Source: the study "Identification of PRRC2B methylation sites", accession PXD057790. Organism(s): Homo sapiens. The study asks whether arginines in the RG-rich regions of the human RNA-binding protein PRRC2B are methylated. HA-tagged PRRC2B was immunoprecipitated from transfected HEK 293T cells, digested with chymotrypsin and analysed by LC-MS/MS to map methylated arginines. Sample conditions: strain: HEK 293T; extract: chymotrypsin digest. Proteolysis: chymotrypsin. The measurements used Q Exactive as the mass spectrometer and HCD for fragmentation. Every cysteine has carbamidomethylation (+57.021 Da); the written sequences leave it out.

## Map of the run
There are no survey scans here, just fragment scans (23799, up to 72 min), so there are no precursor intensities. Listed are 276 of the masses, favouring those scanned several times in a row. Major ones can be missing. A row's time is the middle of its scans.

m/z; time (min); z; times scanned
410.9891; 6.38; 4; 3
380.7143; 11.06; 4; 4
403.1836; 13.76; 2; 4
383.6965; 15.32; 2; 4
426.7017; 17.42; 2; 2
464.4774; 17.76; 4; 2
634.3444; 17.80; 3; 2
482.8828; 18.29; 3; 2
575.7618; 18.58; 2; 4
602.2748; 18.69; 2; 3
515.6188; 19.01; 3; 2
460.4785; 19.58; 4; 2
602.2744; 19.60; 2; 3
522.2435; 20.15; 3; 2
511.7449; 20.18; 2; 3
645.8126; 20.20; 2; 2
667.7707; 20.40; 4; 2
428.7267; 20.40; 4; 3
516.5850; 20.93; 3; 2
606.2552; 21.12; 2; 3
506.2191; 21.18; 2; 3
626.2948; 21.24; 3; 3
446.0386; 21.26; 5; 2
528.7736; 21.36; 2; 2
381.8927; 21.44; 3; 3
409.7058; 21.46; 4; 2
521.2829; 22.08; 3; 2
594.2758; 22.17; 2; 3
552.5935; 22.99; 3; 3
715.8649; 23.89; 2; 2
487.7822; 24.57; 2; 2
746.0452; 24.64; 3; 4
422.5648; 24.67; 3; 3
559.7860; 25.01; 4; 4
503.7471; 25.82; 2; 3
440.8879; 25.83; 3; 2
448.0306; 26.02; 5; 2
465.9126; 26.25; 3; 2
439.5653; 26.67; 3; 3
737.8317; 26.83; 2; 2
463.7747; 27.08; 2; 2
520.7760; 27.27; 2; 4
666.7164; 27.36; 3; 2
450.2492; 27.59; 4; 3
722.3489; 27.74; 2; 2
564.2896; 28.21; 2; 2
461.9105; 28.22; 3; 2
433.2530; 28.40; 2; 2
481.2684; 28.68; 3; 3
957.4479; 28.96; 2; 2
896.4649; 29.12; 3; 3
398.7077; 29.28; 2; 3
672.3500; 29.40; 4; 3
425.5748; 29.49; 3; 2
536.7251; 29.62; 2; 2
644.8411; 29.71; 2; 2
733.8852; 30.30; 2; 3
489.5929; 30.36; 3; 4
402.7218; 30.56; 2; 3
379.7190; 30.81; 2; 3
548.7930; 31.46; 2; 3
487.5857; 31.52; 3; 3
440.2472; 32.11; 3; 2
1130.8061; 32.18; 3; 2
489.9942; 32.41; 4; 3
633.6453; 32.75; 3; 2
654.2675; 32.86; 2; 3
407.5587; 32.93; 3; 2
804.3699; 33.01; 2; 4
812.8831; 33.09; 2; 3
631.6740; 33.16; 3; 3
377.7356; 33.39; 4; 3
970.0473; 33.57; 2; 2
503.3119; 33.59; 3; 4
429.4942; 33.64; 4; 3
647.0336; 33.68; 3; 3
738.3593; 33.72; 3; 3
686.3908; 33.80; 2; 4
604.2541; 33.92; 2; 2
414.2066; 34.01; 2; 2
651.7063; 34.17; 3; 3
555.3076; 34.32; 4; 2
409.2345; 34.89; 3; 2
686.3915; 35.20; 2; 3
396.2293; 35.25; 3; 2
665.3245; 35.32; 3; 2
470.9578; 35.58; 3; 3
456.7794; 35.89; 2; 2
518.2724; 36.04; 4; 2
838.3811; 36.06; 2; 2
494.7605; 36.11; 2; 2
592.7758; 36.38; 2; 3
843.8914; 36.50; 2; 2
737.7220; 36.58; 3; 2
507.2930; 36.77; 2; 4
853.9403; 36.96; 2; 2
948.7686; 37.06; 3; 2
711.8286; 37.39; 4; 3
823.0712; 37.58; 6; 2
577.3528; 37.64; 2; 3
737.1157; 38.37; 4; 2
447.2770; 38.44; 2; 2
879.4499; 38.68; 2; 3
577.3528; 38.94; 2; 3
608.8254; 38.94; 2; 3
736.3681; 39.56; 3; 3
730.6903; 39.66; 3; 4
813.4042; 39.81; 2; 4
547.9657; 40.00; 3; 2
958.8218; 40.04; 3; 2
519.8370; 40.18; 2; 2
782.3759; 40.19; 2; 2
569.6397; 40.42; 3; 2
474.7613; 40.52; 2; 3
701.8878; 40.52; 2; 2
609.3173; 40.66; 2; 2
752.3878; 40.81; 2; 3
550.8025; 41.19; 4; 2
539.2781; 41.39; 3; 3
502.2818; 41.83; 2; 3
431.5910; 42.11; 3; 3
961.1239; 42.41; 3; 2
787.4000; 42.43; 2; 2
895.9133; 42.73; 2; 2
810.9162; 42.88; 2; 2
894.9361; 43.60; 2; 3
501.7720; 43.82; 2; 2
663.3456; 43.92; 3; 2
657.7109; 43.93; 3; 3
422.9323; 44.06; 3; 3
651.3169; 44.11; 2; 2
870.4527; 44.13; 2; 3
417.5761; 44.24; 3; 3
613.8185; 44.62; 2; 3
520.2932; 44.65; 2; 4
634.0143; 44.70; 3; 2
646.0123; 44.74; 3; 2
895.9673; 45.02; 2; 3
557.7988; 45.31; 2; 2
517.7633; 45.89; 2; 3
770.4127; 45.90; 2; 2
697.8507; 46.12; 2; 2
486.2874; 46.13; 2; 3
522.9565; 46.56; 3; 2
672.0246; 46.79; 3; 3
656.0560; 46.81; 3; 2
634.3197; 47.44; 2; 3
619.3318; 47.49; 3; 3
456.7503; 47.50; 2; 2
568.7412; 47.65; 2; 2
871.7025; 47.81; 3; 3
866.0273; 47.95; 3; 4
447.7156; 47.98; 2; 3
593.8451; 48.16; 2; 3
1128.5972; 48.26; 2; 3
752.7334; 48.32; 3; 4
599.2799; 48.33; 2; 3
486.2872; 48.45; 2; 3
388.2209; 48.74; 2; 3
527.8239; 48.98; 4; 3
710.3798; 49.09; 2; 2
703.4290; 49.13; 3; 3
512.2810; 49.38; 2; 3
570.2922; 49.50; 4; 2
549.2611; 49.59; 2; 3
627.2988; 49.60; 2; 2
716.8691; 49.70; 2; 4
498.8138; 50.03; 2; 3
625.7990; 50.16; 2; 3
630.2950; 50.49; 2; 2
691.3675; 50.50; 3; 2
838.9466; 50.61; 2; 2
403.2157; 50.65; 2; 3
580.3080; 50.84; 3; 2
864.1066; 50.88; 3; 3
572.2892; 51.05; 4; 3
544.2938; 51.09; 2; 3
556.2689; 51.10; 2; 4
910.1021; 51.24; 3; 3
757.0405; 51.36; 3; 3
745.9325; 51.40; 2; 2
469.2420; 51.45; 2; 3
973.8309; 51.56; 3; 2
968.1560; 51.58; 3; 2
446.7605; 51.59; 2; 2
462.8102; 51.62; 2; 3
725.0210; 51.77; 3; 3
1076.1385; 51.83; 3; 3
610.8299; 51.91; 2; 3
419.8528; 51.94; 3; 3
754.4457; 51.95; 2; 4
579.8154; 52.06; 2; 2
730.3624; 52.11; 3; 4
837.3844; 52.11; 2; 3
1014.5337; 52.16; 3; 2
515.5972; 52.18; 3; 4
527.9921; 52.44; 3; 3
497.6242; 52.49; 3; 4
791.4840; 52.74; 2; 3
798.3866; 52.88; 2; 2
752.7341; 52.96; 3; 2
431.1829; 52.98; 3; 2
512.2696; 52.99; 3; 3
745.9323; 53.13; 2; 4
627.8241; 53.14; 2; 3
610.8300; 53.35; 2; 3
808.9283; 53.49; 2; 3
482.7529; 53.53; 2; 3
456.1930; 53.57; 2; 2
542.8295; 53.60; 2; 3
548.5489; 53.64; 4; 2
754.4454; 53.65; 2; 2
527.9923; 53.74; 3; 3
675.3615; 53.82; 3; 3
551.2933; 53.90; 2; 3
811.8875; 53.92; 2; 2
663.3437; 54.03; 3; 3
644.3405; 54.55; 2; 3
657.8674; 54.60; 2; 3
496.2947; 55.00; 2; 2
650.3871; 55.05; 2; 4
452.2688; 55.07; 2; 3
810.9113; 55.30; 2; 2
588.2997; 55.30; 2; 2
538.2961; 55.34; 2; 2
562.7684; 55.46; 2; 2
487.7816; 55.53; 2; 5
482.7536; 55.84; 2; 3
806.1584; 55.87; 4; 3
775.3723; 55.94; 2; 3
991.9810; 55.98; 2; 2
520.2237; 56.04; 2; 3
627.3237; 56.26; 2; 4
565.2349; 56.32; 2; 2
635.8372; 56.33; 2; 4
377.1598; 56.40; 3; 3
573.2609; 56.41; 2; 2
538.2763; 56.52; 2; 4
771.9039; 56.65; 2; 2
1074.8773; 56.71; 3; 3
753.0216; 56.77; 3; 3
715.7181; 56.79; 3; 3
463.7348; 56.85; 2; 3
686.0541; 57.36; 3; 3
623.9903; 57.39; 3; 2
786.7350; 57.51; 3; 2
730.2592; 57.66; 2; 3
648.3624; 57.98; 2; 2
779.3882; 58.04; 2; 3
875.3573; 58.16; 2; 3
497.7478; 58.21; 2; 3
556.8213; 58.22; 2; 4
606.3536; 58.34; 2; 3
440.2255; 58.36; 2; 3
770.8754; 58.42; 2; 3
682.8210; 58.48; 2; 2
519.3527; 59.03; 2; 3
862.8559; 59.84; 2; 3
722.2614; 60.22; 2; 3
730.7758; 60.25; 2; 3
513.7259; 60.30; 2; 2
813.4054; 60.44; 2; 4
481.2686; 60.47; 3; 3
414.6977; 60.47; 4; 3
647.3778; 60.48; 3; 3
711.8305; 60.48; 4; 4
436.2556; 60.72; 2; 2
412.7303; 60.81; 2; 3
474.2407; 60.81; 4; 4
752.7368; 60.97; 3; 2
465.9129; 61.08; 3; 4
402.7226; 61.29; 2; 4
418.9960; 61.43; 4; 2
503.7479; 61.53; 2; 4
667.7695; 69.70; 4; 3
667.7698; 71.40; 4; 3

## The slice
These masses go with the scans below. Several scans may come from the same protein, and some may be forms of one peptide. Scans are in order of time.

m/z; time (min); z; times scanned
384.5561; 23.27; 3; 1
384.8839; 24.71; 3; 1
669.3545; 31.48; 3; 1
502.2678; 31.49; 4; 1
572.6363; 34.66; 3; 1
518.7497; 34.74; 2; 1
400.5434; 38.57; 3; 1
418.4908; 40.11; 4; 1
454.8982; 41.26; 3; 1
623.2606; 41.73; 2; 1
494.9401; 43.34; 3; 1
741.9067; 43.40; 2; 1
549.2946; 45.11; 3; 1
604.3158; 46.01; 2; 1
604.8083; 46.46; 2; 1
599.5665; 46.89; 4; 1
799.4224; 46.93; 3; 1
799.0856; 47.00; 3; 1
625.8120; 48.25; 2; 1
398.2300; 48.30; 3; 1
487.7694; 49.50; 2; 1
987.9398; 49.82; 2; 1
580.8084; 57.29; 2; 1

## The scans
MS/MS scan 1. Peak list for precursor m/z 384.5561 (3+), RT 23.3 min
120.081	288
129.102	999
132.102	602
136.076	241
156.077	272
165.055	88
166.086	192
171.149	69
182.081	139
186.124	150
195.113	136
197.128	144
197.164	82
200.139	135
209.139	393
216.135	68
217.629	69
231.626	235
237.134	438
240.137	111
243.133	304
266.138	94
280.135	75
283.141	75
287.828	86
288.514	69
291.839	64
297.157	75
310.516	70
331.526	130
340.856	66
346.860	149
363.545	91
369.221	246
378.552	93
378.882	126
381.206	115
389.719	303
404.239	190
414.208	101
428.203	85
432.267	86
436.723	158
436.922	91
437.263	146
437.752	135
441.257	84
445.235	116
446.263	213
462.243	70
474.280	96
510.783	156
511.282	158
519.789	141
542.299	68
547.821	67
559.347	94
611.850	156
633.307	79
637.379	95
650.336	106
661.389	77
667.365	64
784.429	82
Matches:
  HVKNNGKIEL - firm
From: Eukaryotic translation initiation factor 3 subunit B (EIF3B, P55884)
Identified fragments: 132.102 y1, 209.139 a2, 231.626 b4-NH3 2+, 237.134 b2, 240.137 b4 2+, 243.133 y2-H2O, 297.157 b5 2+, 378.552 precursor-H2O 3+, 378.882 precursor-NH3 3+, 381.206 b7-NH3 2+, 389.719 b7 2+, 414.208 internal KNNG, 437.752 b8-NH3 2+, 446.263 b8 2+, 462.243 b4-NH3, 510.783 b9 2+, 511.282 b9 2+ isotope, 559.347 y5, 633.307 b6-NH3, 650.336 b6

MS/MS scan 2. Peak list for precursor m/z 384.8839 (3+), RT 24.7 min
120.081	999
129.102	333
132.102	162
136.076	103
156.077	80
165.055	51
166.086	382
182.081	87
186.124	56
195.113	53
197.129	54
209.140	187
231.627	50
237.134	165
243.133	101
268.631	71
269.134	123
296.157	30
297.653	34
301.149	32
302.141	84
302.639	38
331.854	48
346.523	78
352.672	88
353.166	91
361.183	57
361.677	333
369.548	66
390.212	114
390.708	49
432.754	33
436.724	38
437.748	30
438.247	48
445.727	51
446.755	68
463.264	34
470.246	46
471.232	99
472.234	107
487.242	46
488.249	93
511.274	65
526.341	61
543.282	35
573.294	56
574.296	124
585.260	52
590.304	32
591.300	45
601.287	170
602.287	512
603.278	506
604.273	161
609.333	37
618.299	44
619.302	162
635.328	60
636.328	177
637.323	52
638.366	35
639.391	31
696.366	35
Relative to scan 1, this peptide measures about 0.98 Da heavier. Recurring here: scan 1's b2 and y1. Moved by the same mass, divided by the ion's charge: scan 1's b5 2+ to 297.653, b7 2+ to 390.212, b8 2+ to 446.755, b9 2+ to 511.274.
Matches:
  HVKNN[Deamidated]GKIEL - fair
  HVKN[Deamidated]NGKIEL - speculative
From: Eukaryotic translation initiation factor 3 subunit B (EIF3B, P55884)
Identified fragments for the leading candidate: 132.102 y1, 209.140 a2, 231.627 b4-NH3 2+, 237.134 b2, 243.133 y2-H2O, 297.653 b5 2+, 390.212 b7 2+, 437.748 b8-H2O 2+, 446.755 b8 2+, 511.274 b9 2+

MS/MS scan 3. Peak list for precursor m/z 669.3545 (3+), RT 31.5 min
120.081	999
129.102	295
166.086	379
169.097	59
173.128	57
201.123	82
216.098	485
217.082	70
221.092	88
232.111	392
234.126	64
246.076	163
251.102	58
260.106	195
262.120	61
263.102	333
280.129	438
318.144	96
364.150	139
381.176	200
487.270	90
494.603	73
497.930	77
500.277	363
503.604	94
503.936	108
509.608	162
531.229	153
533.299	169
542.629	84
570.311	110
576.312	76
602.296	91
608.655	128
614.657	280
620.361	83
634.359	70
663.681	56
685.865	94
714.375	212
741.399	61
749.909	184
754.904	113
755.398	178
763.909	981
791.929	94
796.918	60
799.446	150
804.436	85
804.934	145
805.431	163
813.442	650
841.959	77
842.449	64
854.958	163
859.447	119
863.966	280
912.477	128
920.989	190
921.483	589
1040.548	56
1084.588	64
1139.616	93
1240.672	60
Matches:
  CVKVDRTPKGTQGVVTNF - firm
From: Eukaryotic translation initiation factor 3 subunit B (EIF3B, P55884)
Identified fragments: 120.081 imm(F), 166.086 y1, 173.128 internal VT-CO, 201.123 internal VT, 216.098 internal TN, 232.111 a2, 260.106 b2, 262.120 y2-H2O, 263.102 y2-NH3, 280.129 y2, 364.150 y3-NH3, 381.176 y3, 487.270 b4, 602.296 b5, 663.681 precursor-NH3 3+, 685.865 b12 2+, 714.375 b13 2+, 754.904 b14-H2O 2+, 755.398 b14-NH3 2+, 763.909 b14 2+, 804.436 b15-H2O 2+, 804.934 b15-NH3 2+, 805.431 b15-NH3 2+ isotope, 813.442 b15 2+, 854.958 b16-H2O 2+, 859.447 b7, 863.966 b16 2+, 912.477 b17-NH3 2+, 920.989 b17 2+, 1084.588 b9

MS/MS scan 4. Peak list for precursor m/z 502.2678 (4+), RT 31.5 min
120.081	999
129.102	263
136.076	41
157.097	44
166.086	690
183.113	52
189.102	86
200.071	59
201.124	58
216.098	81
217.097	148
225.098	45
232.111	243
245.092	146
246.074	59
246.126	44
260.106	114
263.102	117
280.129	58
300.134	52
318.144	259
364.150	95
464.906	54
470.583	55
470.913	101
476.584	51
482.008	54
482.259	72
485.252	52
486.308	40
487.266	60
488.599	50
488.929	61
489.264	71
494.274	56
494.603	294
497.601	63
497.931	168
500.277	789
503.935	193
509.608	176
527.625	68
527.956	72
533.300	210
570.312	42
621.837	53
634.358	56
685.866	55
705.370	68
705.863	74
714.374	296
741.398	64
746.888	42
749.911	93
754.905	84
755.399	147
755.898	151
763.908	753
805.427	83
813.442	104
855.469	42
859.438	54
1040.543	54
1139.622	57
Same neutral mass as scan 3, at another charge and at about the same time. Recurring here: that scan's b4, b7, b12 2+, b13 2+, b14 2+, b15 2+, y1 and y2.
Matches:
  CVKVDRTPKGTQGVVTNF - firm
From: Eukaryotic translation initiation factor 3 subunit B (EIF3B, P55884)
Identified fragments: 120.081 imm(F), 129.102 internal GV-CO, 157.097 internal GV, 166.086 y1, 183.113 internal VT-H2O, 201.124 internal VT, 216.098 internal TN, 232.111 a2, 260.106 b2, 263.102 y2-NH3, 280.129 y2, 364.150 y3-NH3, 476.584 b13 3+, 487.266 b4, 509.608 b14 3+, 621.837 b11 2+, 685.866 b12 2+, 705.370 b13-H2O 2+, 705.863 b13-NH3 2+, 714.374 b13 2+, 754.905 b14-H2O 2+, 755.399 b14-NH3 2+, 755.898 b14-NH3 2+ isotope, 763.908 b14 2+, 813.442 b15 2+, 859.438 b7

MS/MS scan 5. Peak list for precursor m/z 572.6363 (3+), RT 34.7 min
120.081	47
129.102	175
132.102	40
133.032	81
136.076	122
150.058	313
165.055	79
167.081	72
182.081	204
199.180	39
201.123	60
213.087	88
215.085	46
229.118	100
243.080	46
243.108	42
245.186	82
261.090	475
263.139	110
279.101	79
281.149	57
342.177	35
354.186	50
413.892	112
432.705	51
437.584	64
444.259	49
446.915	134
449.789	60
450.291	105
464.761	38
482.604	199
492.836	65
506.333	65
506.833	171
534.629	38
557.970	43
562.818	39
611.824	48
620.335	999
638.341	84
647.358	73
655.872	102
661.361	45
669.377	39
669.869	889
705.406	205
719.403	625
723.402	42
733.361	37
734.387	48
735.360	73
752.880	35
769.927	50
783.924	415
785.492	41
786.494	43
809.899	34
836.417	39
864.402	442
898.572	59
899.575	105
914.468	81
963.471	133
Matches:
  RMREKQVPVDVVEM - firm
From: Eukaryotic translation initiation factor 3 subunit B (EIF3B, P55884)
Identified fragments: 150.058 y1, 201.123 internal VE-CO, 229.118 internal VE, 261.090 y2-H2O, 279.101 y2, 464.761 b7 2+, 562.818 b9 2+, 611.824 b10-NH3 2+, 620.335 b10 2+, 661.361 b11-NH3 2+, 669.869 b11 2+, 719.403 b12 2+, 783.924 b13 2+

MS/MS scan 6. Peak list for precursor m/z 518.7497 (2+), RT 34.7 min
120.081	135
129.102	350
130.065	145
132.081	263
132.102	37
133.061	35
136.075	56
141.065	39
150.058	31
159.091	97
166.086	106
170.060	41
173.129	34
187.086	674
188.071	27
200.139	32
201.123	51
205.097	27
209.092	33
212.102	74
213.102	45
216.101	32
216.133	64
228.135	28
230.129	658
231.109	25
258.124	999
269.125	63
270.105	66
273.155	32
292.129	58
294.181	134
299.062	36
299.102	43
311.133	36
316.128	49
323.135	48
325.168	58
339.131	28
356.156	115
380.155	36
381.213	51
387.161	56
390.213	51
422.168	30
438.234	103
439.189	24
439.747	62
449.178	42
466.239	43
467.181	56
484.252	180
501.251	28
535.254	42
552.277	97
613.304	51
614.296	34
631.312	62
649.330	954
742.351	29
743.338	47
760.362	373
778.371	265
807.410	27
Matches:
  AWEPNGSKF as its M+1 isotope - firm
From: Eukaryotic translation initiation factor 3 subunit B (EIF3B, P55884)
Identified fragments: 120.081 imm(F), 159.091 imm(W), 166.086 y1, 212.102 internal PN, 216.133 internal SK, 230.129 a2, 258.124 b2, 269.125 internal PNG, 273.155 internal GSK, 294.181 y2, 316.128 internal WE, 325.168 y6 2+, 356.156 internal PNGS, 381.213 y3, 387.161 b3, 438.234 y4, 484.252 internal PNGSK, 535.254 y5-NH3, 552.277 y5, 649.330 y6, 760.362 y7-H2O, 778.371 y7

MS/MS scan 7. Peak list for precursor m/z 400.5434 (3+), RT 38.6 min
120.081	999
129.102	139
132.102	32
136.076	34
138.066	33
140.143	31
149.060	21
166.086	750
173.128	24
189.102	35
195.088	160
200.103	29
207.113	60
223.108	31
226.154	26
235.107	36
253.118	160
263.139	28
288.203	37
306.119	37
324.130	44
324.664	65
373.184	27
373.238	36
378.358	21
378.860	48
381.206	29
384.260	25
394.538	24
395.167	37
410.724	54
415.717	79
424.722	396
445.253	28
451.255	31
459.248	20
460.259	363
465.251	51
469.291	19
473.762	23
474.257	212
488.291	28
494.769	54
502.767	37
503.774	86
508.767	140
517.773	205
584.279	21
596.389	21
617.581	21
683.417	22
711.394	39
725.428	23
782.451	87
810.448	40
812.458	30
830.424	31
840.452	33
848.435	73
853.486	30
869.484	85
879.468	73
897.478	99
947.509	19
Matches:
  HGEAPRISVSF - firm
From: Eukaryotic translation initiation factor 3 subunit B (EIF3B, P55884)
Identified fragments: 120.081 imm(F), 166.086 y1, 195.088 b2, 235.107 y2-H2O, 253.118 y2, 306.119 b3-H2O, 324.130 b3, 324.664 b6 2+, 381.206 b7 2+, 394.538 precursor-H2O 3+, 395.167 b4, 415.717 b8-H2O 2+, 424.722 b8 2+, 465.251 b9-H2O 2+, 474.257 b9 2+, 508.767 b10-H2O 2+, 517.773 b10 2+, 830.424 b8-H2O, 848.435 b8, 947.509 b9

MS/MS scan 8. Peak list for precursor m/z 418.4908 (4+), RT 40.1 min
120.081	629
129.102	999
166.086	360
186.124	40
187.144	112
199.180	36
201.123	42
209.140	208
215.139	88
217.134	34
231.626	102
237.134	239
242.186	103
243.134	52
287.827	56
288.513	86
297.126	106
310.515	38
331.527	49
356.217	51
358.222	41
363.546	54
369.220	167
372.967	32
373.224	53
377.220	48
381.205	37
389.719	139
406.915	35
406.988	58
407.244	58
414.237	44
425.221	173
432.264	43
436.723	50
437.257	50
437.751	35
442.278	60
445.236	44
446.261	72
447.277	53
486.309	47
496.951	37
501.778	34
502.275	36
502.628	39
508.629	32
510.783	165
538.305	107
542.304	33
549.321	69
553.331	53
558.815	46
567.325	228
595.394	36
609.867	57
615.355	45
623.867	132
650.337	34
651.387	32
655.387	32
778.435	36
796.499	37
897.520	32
Relative to scan 1, the neutral mass is about 519.29 Da heavier. Shared peaks include scan 1's b2, b6, b7 2+, b8 2+ and b9 2+. Shifted by that mass: scan 1's y1 to 651.387 (y5 here).
Matches:
  HVKNNGKIELIKMF - firm
From: Eukaryotic translation initiation factor 3 subunit B (EIF3B, P55884)
Identified fragments: 120.081 imm(F), 166.086 y1, 186.124 internal GK, 209.140 a2, 215.139 internal IE-CO, 231.626 b4-NH3 2+, 237.134 b2, 242.186 internal KI, 243.134 internal IE, 297.126 y2, 356.217 internal IEL, 373.224 internal IKM, 381.205 b7-NH3 2+, 389.719 b7 2+, 414.237 precursor-NH3 4+, 425.221 y3, 437.257 b8-H2O 2+, 437.751 b8-NH3 2+, 446.261 b8 2+, 486.309 internal LIKM, 501.778 b9-H2O 2+, 502.275 b9-H2O 2+ isotope, 502.628 b13 3+, 510.783 b9 2+, 538.305 y4, 558.815 b10-NH3 2+, 567.325 b10 2+, 615.355 b11-NH3 2+, 623.867 b11 2+, 650.337 b6, 651.387 y5, 778.435 b7

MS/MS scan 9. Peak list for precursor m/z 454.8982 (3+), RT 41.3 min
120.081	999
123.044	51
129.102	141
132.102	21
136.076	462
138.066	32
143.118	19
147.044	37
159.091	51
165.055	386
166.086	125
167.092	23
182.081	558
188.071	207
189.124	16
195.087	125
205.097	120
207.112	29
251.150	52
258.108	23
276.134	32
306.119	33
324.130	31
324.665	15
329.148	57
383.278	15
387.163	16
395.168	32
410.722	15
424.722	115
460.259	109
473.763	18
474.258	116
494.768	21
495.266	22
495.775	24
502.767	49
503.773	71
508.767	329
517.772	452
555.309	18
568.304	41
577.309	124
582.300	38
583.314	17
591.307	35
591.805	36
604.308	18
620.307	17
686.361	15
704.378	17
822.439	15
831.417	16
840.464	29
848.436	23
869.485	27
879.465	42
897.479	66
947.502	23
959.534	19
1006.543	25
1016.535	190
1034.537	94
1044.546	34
Compared with scan 7, the neutral mass is about 163.06 Da heavier. The peaks in common include that scan's b3, b4, b6 2+, b8, b8 2+, b9, b9 2+ and b10 2+. Shifted by that mass: scan 7's y1 to 329.148 (y2 here).
Matches:
  HGEAPRISVSFY - firm
From: Eukaryotic translation initiation factor 3 subunit B (EIF3B, P55884)
Identified fragments: 120.081 imm(F), 136.076 imm(Y), 167.092 a2, 182.081 y1, 195.087 b2, 258.108 internal GEA, 306.119 b3-H2O, 324.130 b3, 324.665 b6 2+, 329.148 y2, 395.168 b4, 424.722 b8 2+, 474.258 b9 2+, 508.767 b10-H2O 2+, 517.772 b10 2+, 582.300 b11-H2O 2+, 591.307 b11 2+, 591.805 b11 2+ isotope, 604.308 y11-H2O 2+, 831.417 b8-NH3, 848.436 b8, 947.502 b9, 1006.543 a10, 1016.535 b10-H2O, 1034.537 b10

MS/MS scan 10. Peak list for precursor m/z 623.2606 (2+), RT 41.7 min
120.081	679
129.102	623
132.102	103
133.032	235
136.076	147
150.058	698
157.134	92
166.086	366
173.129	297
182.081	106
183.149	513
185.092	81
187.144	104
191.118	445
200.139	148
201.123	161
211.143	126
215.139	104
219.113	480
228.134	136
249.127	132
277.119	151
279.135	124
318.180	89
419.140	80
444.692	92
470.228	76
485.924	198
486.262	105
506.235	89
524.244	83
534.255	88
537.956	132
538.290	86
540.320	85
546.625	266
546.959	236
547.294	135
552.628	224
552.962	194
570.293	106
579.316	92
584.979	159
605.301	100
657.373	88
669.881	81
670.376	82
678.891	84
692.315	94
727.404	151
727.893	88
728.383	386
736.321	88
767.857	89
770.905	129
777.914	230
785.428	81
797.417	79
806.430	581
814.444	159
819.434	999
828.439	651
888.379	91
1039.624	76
Matches:
  AFVDTSDCTVM - firm
From: Eukaryotic translation initiation factor 3 subunit B (EIF3B, P55884)
Identified fragments: 120.081 imm(F), 150.058 y1, 191.118 a2, 219.113 b2, 249.127 y2, 318.180 b3, 419.140 internal DTSD, 534.255 b5, 736.321 b7

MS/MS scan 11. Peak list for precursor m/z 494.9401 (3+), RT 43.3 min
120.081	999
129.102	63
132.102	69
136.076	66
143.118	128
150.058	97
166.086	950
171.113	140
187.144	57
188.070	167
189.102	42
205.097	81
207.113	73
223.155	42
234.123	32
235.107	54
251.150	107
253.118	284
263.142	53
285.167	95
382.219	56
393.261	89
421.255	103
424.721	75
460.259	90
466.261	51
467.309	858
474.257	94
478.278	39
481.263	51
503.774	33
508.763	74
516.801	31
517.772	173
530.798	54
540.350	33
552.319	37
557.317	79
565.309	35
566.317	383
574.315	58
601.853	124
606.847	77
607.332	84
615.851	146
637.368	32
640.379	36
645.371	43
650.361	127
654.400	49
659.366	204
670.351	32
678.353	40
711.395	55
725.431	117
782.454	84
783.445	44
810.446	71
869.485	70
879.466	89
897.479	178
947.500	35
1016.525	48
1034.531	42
Relative to scan 7, this peptide measures about 283.19 Da heavier. Shared peaks include scan 7's y1 and y2. Moved by the same mass, divided by the ion's charge: that scan's b2 to 478.278 (b5 here), b4 to 678.353 (b7 here), b6 2+ to 466.261 (b9 2+ here), b8 2+ to 566.317 (b11 2+ here), b9 2+ to 615.851 (b12 2+ here).
Matches:
  AVLHGEAPRISVSF - firm
From: Eukaryotic translation initiation factor 3 subunit B (EIF3B, P55884)
Identified fragments: 120.081 imm(F), 143.118 a2, 166.086 y1, 171.113 b2, 223.155 internal LH-CO, 235.107 y2-H2O, 251.150 internal LH, 253.118 y2, 393.261 a4, 421.255 b4, 466.261 b9 2+, 478.278 b5, 557.317 b11-H2O 2+, 566.317 b11 2+, 606.847 b12-H2O 2+, 615.851 b12 2+, 640.379 internal PRISVS, 650.361 b13-H2O 2+, 659.366 b13 2+, 678.353 b7

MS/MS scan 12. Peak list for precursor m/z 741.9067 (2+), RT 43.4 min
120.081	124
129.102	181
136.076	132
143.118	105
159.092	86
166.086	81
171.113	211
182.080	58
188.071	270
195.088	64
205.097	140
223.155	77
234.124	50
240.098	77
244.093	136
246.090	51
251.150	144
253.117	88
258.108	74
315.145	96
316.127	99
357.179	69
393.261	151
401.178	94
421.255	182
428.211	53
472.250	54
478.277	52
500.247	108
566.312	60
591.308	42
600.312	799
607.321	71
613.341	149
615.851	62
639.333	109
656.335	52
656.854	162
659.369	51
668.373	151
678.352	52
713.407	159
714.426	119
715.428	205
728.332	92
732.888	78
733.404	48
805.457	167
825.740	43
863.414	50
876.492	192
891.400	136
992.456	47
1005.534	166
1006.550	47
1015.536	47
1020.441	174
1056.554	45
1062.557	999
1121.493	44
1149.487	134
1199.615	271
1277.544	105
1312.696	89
The same neutral mass as scan 11, at another charge and at about the same time. The peaks in common include scan 11's b4, b5, b7, b11 2+, b12 2+, b13 2+, y1 and y2.
Matches:
  AVLHGEAPRISVSF - firm
From: Eukaryotic translation initiation factor 3 subunit B (EIF3B, P55884)
Identified fragments: 120.081 imm(F), 143.118 a2, 166.086 y1, 171.113 b2, 195.088 internal HG, 223.155 internal LH-CO, 240.098 internal GEA-H2O, 251.150 internal LH, 253.117 y2, 258.108 internal GEA, 393.261 a4, 421.255 b4, 478.277 b5, 566.312 b11 2+, 591.308 y11-H2O 2+, 600.312 y11 2+, 607.321 b6, 615.851 b12 2+, 656.854 y12 2+, 659.369 b13 2+, 678.352 b7, 805.457 y7, 876.492 y8, 1005.534 y9, 1062.557 y10, 1199.615 y11, 1312.696 y12

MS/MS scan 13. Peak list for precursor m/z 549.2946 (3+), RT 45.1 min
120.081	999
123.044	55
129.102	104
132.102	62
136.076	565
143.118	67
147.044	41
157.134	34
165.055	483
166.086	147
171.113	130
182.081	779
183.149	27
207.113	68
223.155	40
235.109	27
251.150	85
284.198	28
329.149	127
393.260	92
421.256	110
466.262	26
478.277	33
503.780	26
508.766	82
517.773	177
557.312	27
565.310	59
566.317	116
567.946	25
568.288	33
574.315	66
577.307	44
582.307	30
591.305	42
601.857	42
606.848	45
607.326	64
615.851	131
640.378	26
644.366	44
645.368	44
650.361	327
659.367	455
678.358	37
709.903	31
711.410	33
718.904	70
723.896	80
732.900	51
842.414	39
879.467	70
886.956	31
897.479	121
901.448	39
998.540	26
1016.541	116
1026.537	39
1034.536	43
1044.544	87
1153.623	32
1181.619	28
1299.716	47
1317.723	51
Relative to scan 12, this peptide measures about 163.06 Da heavier. The peaks in common include scan 12's b2, b4, b5, b6, b7, b11 2+, b12 2+ and b13 2+. Moved by the same mass: that scan's y1 to 329.149 (y2 here).
Matches:
  AVLHGEAPRISVSFY - firm
From: Eukaryotic translation initiation factor 3 subunit B (EIF3B, P55884)
Identified fragments: 120.081 imm(F), 136.076 imm(Y), 143.118 a2, 171.113 b2, 182.081 y1, 207.113 internal SF-CO, 223.155 internal LH-CO, 235.109 internal SF, 251.150 internal LH, 284.198 b3, 329.149 y2, 393.260 a4, 421.256 b4, 466.262 b9 2+, 478.277 b5, 557.312 b11-H2O 2+, 566.317 b11 2+, 606.848 b12-H2O 2+, 607.326 b6, 615.851 b12 2+, 640.378 internal PRISVS, 650.361 b13-H2O 2+, 659.367 b13 2+, 678.358 b7, 723.896 b14-H2O 2+, 732.900 b14 2+, 1299.716 b13-H2O, 1317.723 b13

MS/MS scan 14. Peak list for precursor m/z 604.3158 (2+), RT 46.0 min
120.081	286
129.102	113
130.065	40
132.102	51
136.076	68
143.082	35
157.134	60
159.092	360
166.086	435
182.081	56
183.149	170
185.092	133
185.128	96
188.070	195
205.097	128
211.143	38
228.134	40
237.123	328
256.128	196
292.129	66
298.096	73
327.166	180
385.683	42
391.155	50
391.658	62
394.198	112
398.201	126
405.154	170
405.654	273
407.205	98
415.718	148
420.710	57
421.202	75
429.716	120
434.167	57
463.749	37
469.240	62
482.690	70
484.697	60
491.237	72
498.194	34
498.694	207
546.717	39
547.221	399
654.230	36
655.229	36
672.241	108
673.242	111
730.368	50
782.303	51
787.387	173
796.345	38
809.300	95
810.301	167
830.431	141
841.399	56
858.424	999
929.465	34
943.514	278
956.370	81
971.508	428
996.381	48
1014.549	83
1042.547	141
Matches:
  AGLRSMNGALAF - good
From: Eukaryotic translation initiation factor 3 subunit B (EIF3B, P55884)
Identified fragments: 120.081 imm(F), 166.086 y1, 237.123 y2, 385.683 b8-NH3 2+, 394.198 b8 2+, 420.710 b9-H2O 2+, 421.202 b9-NH3 2+, 429.716 b9 2+, 730.368 b7, 787.387 b8, 830.431 a9, 841.399 b9-NH3, 858.424 b9, 943.514 a10, 971.508 b10, 1014.549 a11, 1042.547 b11

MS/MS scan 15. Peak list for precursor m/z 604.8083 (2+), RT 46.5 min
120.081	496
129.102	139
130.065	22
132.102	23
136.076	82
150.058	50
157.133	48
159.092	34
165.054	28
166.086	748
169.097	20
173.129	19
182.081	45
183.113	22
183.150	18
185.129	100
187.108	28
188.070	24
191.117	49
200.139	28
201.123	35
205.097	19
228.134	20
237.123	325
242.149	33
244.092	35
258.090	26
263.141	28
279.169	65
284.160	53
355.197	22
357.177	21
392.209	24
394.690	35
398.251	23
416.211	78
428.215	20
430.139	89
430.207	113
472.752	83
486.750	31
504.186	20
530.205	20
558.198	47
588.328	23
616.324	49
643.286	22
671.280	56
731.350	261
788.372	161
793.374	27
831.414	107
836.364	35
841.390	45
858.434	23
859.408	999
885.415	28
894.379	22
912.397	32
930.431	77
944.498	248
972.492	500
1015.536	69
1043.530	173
Compared with scan 14, this peptide measures about 0.99 Da heavier. The peaks in common include that scan's y1 and y2. Shifted by that mass, divided by the ion's charge: scan 14's b7 to 731.350, b8 to 788.372, b8 2+ to 394.690, b9 to 859.408, b9 2+ to 430.207.
Matches:
  AGLRSMN[Deamidated]GALAF - firm
From: Eukaryotic translation initiation factor 3 subunit B (EIF3B, P55884)
Identified fragments: 120.081 imm(F), 157.133 internal AL-CO, 166.086 y1, 185.129 internal AL, 237.123 y2, 242.149 b3, 244.092 internal N[Deamidated]GA, 357.177 b7-H2O 2+, 394.690 b8 2+, 398.251 b4, 430.207 b9 2+, 486.750 b10 2+, 588.328 a6, 616.324 b6, 731.350 b7, 788.372 b8, 831.414 a9, 841.390 b9-H2O, 859.408 b9, 944.498 a10, 972.492 b10, 1015.536 a11, 1043.530 b11

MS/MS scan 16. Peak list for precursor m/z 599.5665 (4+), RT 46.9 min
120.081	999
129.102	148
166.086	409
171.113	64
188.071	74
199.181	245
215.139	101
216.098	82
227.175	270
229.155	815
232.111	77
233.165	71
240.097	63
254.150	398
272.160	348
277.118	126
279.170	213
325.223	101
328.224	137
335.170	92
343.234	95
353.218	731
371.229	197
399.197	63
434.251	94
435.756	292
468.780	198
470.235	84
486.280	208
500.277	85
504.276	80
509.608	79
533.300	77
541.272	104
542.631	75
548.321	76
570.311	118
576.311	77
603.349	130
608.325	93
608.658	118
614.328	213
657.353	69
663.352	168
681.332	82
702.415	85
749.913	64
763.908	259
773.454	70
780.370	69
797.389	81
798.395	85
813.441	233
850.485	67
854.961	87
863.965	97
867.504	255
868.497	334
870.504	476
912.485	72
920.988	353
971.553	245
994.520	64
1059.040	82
Compared with scan 4, this peptide measures about 389.19 Da heavier. Recurring here: that scan's b14 2+, b14 3+, b15 2+ and y1.
Matches:
  CVKVDRTPKGTQGVVTNFEIF - good
From: Eukaryotic translation initiation factor 3 subunit B (EIF3B, P55884)
Identified fragments: 120.081 imm(F), 166.086 y1, 232.111 a2, 279.170 y2, 470.235 internal DRTP, 509.608 b14 3+, 542.631 b15 3+, 576.311 b16 3+, 614.328 b17 3+, 663.352 b18 3+, 763.908 b14 2+, 813.441 b15 2+, 854.961 b16-H2O 2+, 863.965 b16 2+, 920.988 b17 2+, 994.520 b18 2+, 1059.040 b19 2+

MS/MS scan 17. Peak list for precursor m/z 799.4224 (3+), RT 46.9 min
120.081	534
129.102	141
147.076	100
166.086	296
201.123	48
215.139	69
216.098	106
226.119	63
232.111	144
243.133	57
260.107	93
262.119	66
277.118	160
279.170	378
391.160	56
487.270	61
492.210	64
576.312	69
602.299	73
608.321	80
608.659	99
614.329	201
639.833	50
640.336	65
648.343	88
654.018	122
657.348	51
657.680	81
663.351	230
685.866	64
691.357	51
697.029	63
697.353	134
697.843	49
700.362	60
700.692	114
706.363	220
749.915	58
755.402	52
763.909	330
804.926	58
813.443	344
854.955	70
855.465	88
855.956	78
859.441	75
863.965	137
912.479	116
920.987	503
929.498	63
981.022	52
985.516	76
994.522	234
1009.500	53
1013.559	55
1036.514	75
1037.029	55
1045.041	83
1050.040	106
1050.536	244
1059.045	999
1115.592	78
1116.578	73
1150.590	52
Matches:
  CVKVDRTPKGTQGVVTNFEIF as its M+1 isotope - firm
From: Eukaryotic translation initiation factor 3 subunit B (EIF3B, P55884)
Identified fragments: 120.081 imm(F), 166.086 y1, 201.123 internal VT, 215.139 internal EI-CO, 216.098 internal TN, 232.111 a2, 243.133 internal EI, 260.107 b2, 262.119 internal NF, 277.118 internal FE, 279.170 y2, 391.160 internal NFE, 487.270 b4, 492.210 internal TNFE, 602.299 b5, 685.866 b12 2+, 755.402 b14-NH3 2+, 763.909 b14 2+, 804.926 b15-NH3 2+, 813.443 b15 2+, 854.955 b16-H2O 2+, 859.441 b7, 863.965 b16 2+, 912.479 b17-NH3 2+, 920.987 b17 2+, 985.516 b18-H2O 2+, 994.522 b18 2+, 1050.040 b19-H2O 2+, 1050.536 b19-NH3 2+, 1059.045 b19 2+, 1115.592 b20 2+

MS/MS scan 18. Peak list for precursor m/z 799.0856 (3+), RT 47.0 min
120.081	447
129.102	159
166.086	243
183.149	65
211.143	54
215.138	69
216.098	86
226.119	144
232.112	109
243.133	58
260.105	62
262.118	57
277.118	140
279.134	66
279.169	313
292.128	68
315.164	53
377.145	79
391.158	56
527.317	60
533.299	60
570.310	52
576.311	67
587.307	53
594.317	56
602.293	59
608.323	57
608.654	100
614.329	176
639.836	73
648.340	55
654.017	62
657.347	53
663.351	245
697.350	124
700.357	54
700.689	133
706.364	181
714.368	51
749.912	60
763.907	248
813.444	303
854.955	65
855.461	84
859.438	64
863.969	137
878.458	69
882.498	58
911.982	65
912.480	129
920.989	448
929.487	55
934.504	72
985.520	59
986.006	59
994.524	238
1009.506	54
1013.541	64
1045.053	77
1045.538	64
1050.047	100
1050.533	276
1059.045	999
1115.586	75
The same neutral mass as scan 16, at another charge and at about the same time. Recurring here: that scan's b14 2+, b15 2+, b16 2+, b17 2+, b18 2+, b19 2+, y1 and y2.
Matches:
  CVKVDRTPKGTQGVVTNFEIF - firm
From: Eukaryotic translation initiation factor 3 subunit B (EIF3B, P55884)
Identified fragments: 120.081 imm(F), 166.086 y1, 215.138 internal EI-CO, 216.098 internal TN, 232.112 a2, 243.133 internal EI, 260.105 b2, 262.118 internal NF, 277.118 internal FE, 279.169 y2, 315.164 internal VTN, 391.158 internal NFE, 602.293 b5, 714.368 b13 2+, 763.907 b14 2+, 813.444 b15 2+, 854.955 b16-H2O 2+, 855.461 b16-NH3 2+, 859.438 b7, 863.969 b16 2+, 911.982 b17-H2O 2+, 912.480 b17-NH3 2+, 920.989 b17 2+, 985.520 b18-H2O 2+, 986.006 b18-NH3 2+, 994.524 b18 2+, 1050.047 b19-H2O 2+, 1050.533 b19-NH3 2+, 1059.045 b19 2+, 1115.586 b20 2+

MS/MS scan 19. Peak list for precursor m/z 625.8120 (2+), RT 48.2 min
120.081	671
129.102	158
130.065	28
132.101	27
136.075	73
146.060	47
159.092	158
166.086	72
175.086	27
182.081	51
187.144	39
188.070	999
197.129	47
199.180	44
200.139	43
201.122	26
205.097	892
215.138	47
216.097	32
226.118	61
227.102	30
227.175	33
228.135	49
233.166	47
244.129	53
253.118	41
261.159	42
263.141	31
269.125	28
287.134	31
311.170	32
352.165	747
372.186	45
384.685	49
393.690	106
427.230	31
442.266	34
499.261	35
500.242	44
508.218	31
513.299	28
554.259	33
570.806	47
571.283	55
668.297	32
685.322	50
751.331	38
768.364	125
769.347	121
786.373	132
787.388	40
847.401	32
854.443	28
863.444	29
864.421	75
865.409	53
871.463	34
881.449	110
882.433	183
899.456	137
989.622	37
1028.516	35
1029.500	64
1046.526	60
Matches:
  DKQQANTIFW - good
From: Eukaryotic translation initiation factor 3 subunit B (EIF3B, P55884)
Identified fragments: 120.081 imm(F), 159.092 imm(W), 187.144 internal TI-CO, 197.129 internal TI-H2O, 205.097 y1, 215.138 internal TI, 216.097 internal NT, 226.118 b2-H2O, 227.102 b2-NH3, 233.166 internal IF-CO, 244.129 b2, 261.159 internal IF, 269.125 internal ANT-H2O, 287.134 internal ANT, 352.165 y2, 372.186 b3, 384.685 b7-H2O 2+, 393.690 b7 2+, 500.242 b4, 554.259 b5-NH3, 571.283 b5, 668.297 b6-NH3, 685.322 b6, 768.364 b7-H2O, 769.347 b7-NH3, 786.373 b7, 871.463 a8, 881.449 b8-H2O, 882.433 b8-NH3, 899.456 b8, 1028.516 b9-H2O, 1029.500 b9-NH3, 1046.526 b9

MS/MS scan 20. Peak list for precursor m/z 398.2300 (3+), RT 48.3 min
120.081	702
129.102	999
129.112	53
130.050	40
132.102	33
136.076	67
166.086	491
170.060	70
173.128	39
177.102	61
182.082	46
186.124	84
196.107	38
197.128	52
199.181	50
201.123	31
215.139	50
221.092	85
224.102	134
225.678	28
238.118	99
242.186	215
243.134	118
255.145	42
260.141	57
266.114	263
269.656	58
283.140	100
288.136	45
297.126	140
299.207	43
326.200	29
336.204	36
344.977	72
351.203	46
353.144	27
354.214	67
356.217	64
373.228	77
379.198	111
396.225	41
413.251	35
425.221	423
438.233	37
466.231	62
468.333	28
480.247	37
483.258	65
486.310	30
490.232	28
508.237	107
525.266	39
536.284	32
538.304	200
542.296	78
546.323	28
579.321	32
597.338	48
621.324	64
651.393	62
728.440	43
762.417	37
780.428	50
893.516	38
Relative to scan 8, the neutral mass is about 478.27 Da lighter. Shared peaks include scan 8's y1, y2, y3, y4 and y5.
Matches:
  NGKIELIKMF - firm
From: Eukaryotic translation initiation factor 3 subunit B (EIF3B, P55884)
Identified fragments: 120.081 imm(F), 166.086 y1, 269.656 y4 2+, 283.140 b3-NH3, 297.126 y2, 299.207 internal GKI, 326.200 y5 2+, 356.217 internal IEL, 373.228 internal IKM, 396.225 b4-NH3, 413.251 b4, 425.221 y3, 486.310 internal LIKM, 525.266 b5-NH3, 538.304 y4, 542.296 b5, 651.393 y5, 762.417 y6-H2O, 780.428 y6, 893.516 y7

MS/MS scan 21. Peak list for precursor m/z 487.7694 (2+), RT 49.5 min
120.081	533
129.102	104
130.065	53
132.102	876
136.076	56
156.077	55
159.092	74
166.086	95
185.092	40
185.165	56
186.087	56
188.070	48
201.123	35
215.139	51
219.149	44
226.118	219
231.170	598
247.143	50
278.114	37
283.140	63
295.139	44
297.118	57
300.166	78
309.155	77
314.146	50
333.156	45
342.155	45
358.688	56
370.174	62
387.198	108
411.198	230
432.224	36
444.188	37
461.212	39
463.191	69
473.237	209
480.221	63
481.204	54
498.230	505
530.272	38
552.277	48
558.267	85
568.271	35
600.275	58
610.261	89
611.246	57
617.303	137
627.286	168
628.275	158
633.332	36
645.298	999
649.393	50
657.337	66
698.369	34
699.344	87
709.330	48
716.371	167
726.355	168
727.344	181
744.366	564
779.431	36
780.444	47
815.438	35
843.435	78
Matches:
  SPQGQFVVL - firm
From: Eukaryotic translation initiation factor 3 subunit B (EIF3B, P55884)
Identified fragments: 120.081 imm(F), 132.102 y1, 185.092 b2, 186.087 internal QG, 219.149 internal FV-CO, 226.118 internal PQ, 231.170 y2, 247.143 internal FV, 283.140 internal PQG, 295.139 b3-H2O, 314.146 internal QGQ, 333.156 internal GQF, 370.174 b4, 411.198 internal PQGQ, 432.224 internal GQFV, 461.212 internal QGQF, 480.221 b5-H2O, 481.204 b5-NH3, 498.230 b5, 558.267 internal PQGQF, 617.303 a6, 627.286 b6-H2O, 628.275 b6-NH3, 645.298 b6, 657.337 internal PQGQFV, 716.371 a7, 726.355 b7-H2O, 727.344 b7-NH3, 744.366 b7, 815.438 a8, 843.435 b8

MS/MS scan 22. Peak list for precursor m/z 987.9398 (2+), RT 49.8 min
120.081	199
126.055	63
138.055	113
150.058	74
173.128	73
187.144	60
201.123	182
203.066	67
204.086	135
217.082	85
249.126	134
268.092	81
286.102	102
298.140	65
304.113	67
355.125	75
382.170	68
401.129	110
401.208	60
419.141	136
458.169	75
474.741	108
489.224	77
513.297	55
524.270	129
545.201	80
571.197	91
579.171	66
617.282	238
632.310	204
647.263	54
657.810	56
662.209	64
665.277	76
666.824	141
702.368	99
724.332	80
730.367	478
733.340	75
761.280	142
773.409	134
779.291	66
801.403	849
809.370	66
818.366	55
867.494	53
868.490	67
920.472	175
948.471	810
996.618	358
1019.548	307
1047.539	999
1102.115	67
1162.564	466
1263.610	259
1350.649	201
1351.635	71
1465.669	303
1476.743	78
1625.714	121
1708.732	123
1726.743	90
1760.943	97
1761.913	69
Compared with scan 10, the neutral mass is about 729.36 Da heavier. The peaks in common include scan 10's y1 and y2. Moved by the same mass: scan 10's b2 to 948.471 (b9 here), b3 to 1047.539 (b10 here), b5 to 1263.610 (b12 here), b7 to 1465.669 (b14 here).
Matches:
  RSMNGALAFVDTSDCTVM - firm
From: Eukaryotic translation initiation factor 3 subunit B (EIF3B, P55884)
Identified fragments: 120.081 imm(F), 150.058 y1, 173.128 internal TV-CO, 201.123 internal TV, 203.066 internal SD, 217.082 internal DT, 249.126 y2, 286.102 internal DTS-H2O, 304.113 internal DTS, 419.141 internal DTSD, 474.741 b9 2+, 489.224 b4, 524.270 b10 2+, 617.282 b6, 632.310 b12 2+, 666.824 b13-H2O 2+, 702.368 a7, 724.332 b14-H2O 2+, 730.367 b7, 733.340 b14 2+, 773.409 a8, 801.403 b8, 920.472 a9, 948.471 b9, 1019.548 a10, 1047.539 b10, 1162.564 b11, 1263.610 b12, 1350.649 b13, 1465.669 b14, 1625.714 b15, 1708.732 b16-H2O, 1726.743 b16

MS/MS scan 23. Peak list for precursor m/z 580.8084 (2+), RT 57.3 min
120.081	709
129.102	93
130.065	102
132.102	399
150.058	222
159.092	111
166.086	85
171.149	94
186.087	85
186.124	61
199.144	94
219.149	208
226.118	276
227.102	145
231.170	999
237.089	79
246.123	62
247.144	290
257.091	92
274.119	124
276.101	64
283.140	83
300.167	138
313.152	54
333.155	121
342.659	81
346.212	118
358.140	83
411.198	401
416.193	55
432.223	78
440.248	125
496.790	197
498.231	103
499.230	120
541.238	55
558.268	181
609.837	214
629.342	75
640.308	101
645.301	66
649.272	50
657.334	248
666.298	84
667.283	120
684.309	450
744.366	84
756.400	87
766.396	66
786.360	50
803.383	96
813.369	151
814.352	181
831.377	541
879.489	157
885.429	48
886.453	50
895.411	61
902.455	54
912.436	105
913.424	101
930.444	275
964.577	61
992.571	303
Compared with scan 21, the neutral mass is about 186.08 Da heavier. Shared peaks include that scan's y1 and y2. Moved by the same mass: scan 21's b5 to 684.309 (b6 here), b6 to 831.377 (b7 here), b7 to 930.444 (b8 here).
Matches:
  WSPQGQFVVL - firm
From: Eukaryotic translation initiation factor 3 subunit B (EIF3B, P55884)
Identified fragments: 120.081 imm(F), 132.102 y1, 159.092 imm(W), 171.149 internal VV-CO, 186.087 internal QG, 199.144 internal VV, 219.149 internal FV-CO, 226.118 internal PQ, 231.170 y2, 246.123 a2, 247.144 internal FV, 274.119 b2, 283.140 internal PQG, 313.152 internal SPQ, 333.155 internal GQF, 346.212 internal FVV, 411.198 internal PQGQ, 432.223 internal GQFV, 499.230 b4, 558.268 internal PQGQF, 657.334 internal PQGQFV, 666.298 b6-H2O, 667.283 b6-NH3, 684.309 b6, 803.383 a7, 813.369 b7-H2O, 814.352 b7-NH3, 831.377 b7, 902.455 a8, 912.436 b8-H2O, 913.424 b8-NH3, 930.444 b8

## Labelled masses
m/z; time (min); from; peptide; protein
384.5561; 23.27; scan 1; HVKNNGKIEL; EIF3B
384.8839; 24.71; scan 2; HVKNN[Deamidated]GKIEL (site uncertain); EIF3B
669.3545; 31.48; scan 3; CVKVDRTPKGTQGVVTNF; EIF3B
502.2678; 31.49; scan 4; CVKVDRTPKGTQGVVTNF; EIF3B
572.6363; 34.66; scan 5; RMREKQVPVDVVEM; EIF3B
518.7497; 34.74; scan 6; AWEPNGSKF as its M+1 isotope; EIF3B
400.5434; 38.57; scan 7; HGEAPRISVSF; EIF3B
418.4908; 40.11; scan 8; HVKNNGKIELIKMF; EIF3B
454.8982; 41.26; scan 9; HGEAPRISVSFY; EIF3B
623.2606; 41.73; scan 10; AFVDTSDCTVM; EIF3B
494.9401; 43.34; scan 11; AVLHGEAPRISVSF; EIF3B
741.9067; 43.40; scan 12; AVLHGEAPRISVSF; EIF3B
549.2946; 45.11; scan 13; AVLHGEAPRISVSFY; EIF3B
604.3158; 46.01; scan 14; AGLRSMNGALAF; EIF3B
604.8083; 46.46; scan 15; AGLRSMN[Deamidated]GALAF; EIF3B
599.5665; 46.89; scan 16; CVKVDRTPKGTQGVVTNFEIF; EIF3B
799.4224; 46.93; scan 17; CVKVDRTPKGTQGVVTNFEIF as its M+1 isotope; EIF3B
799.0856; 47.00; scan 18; CVKVDRTPKGTQGVVTNFEIF; EIF3B
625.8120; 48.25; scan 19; DKQQANTIFW; EIF3B
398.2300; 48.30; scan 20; NGKIELIKMF; EIF3B
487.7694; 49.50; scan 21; SPQGQFVVL; EIF3B
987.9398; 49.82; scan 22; RSMNGALAFVDTSDCTVM; EIF3B
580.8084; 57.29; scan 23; WSPQGQFVVL; EIF3B

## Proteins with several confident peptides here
- Scans 1, 2, 3, 4, 5, 6, 7, 8, 9, 10, 11, 12, 13, 14, 15, 16, 17, 18, 19, 20, 21, 22 and 23: 17 peptides of Eukaryotic translation initiation factor 3 subunit B (EIF3B, P55884). These scans cover residues 527-561 and 569-646 of its 814 residues.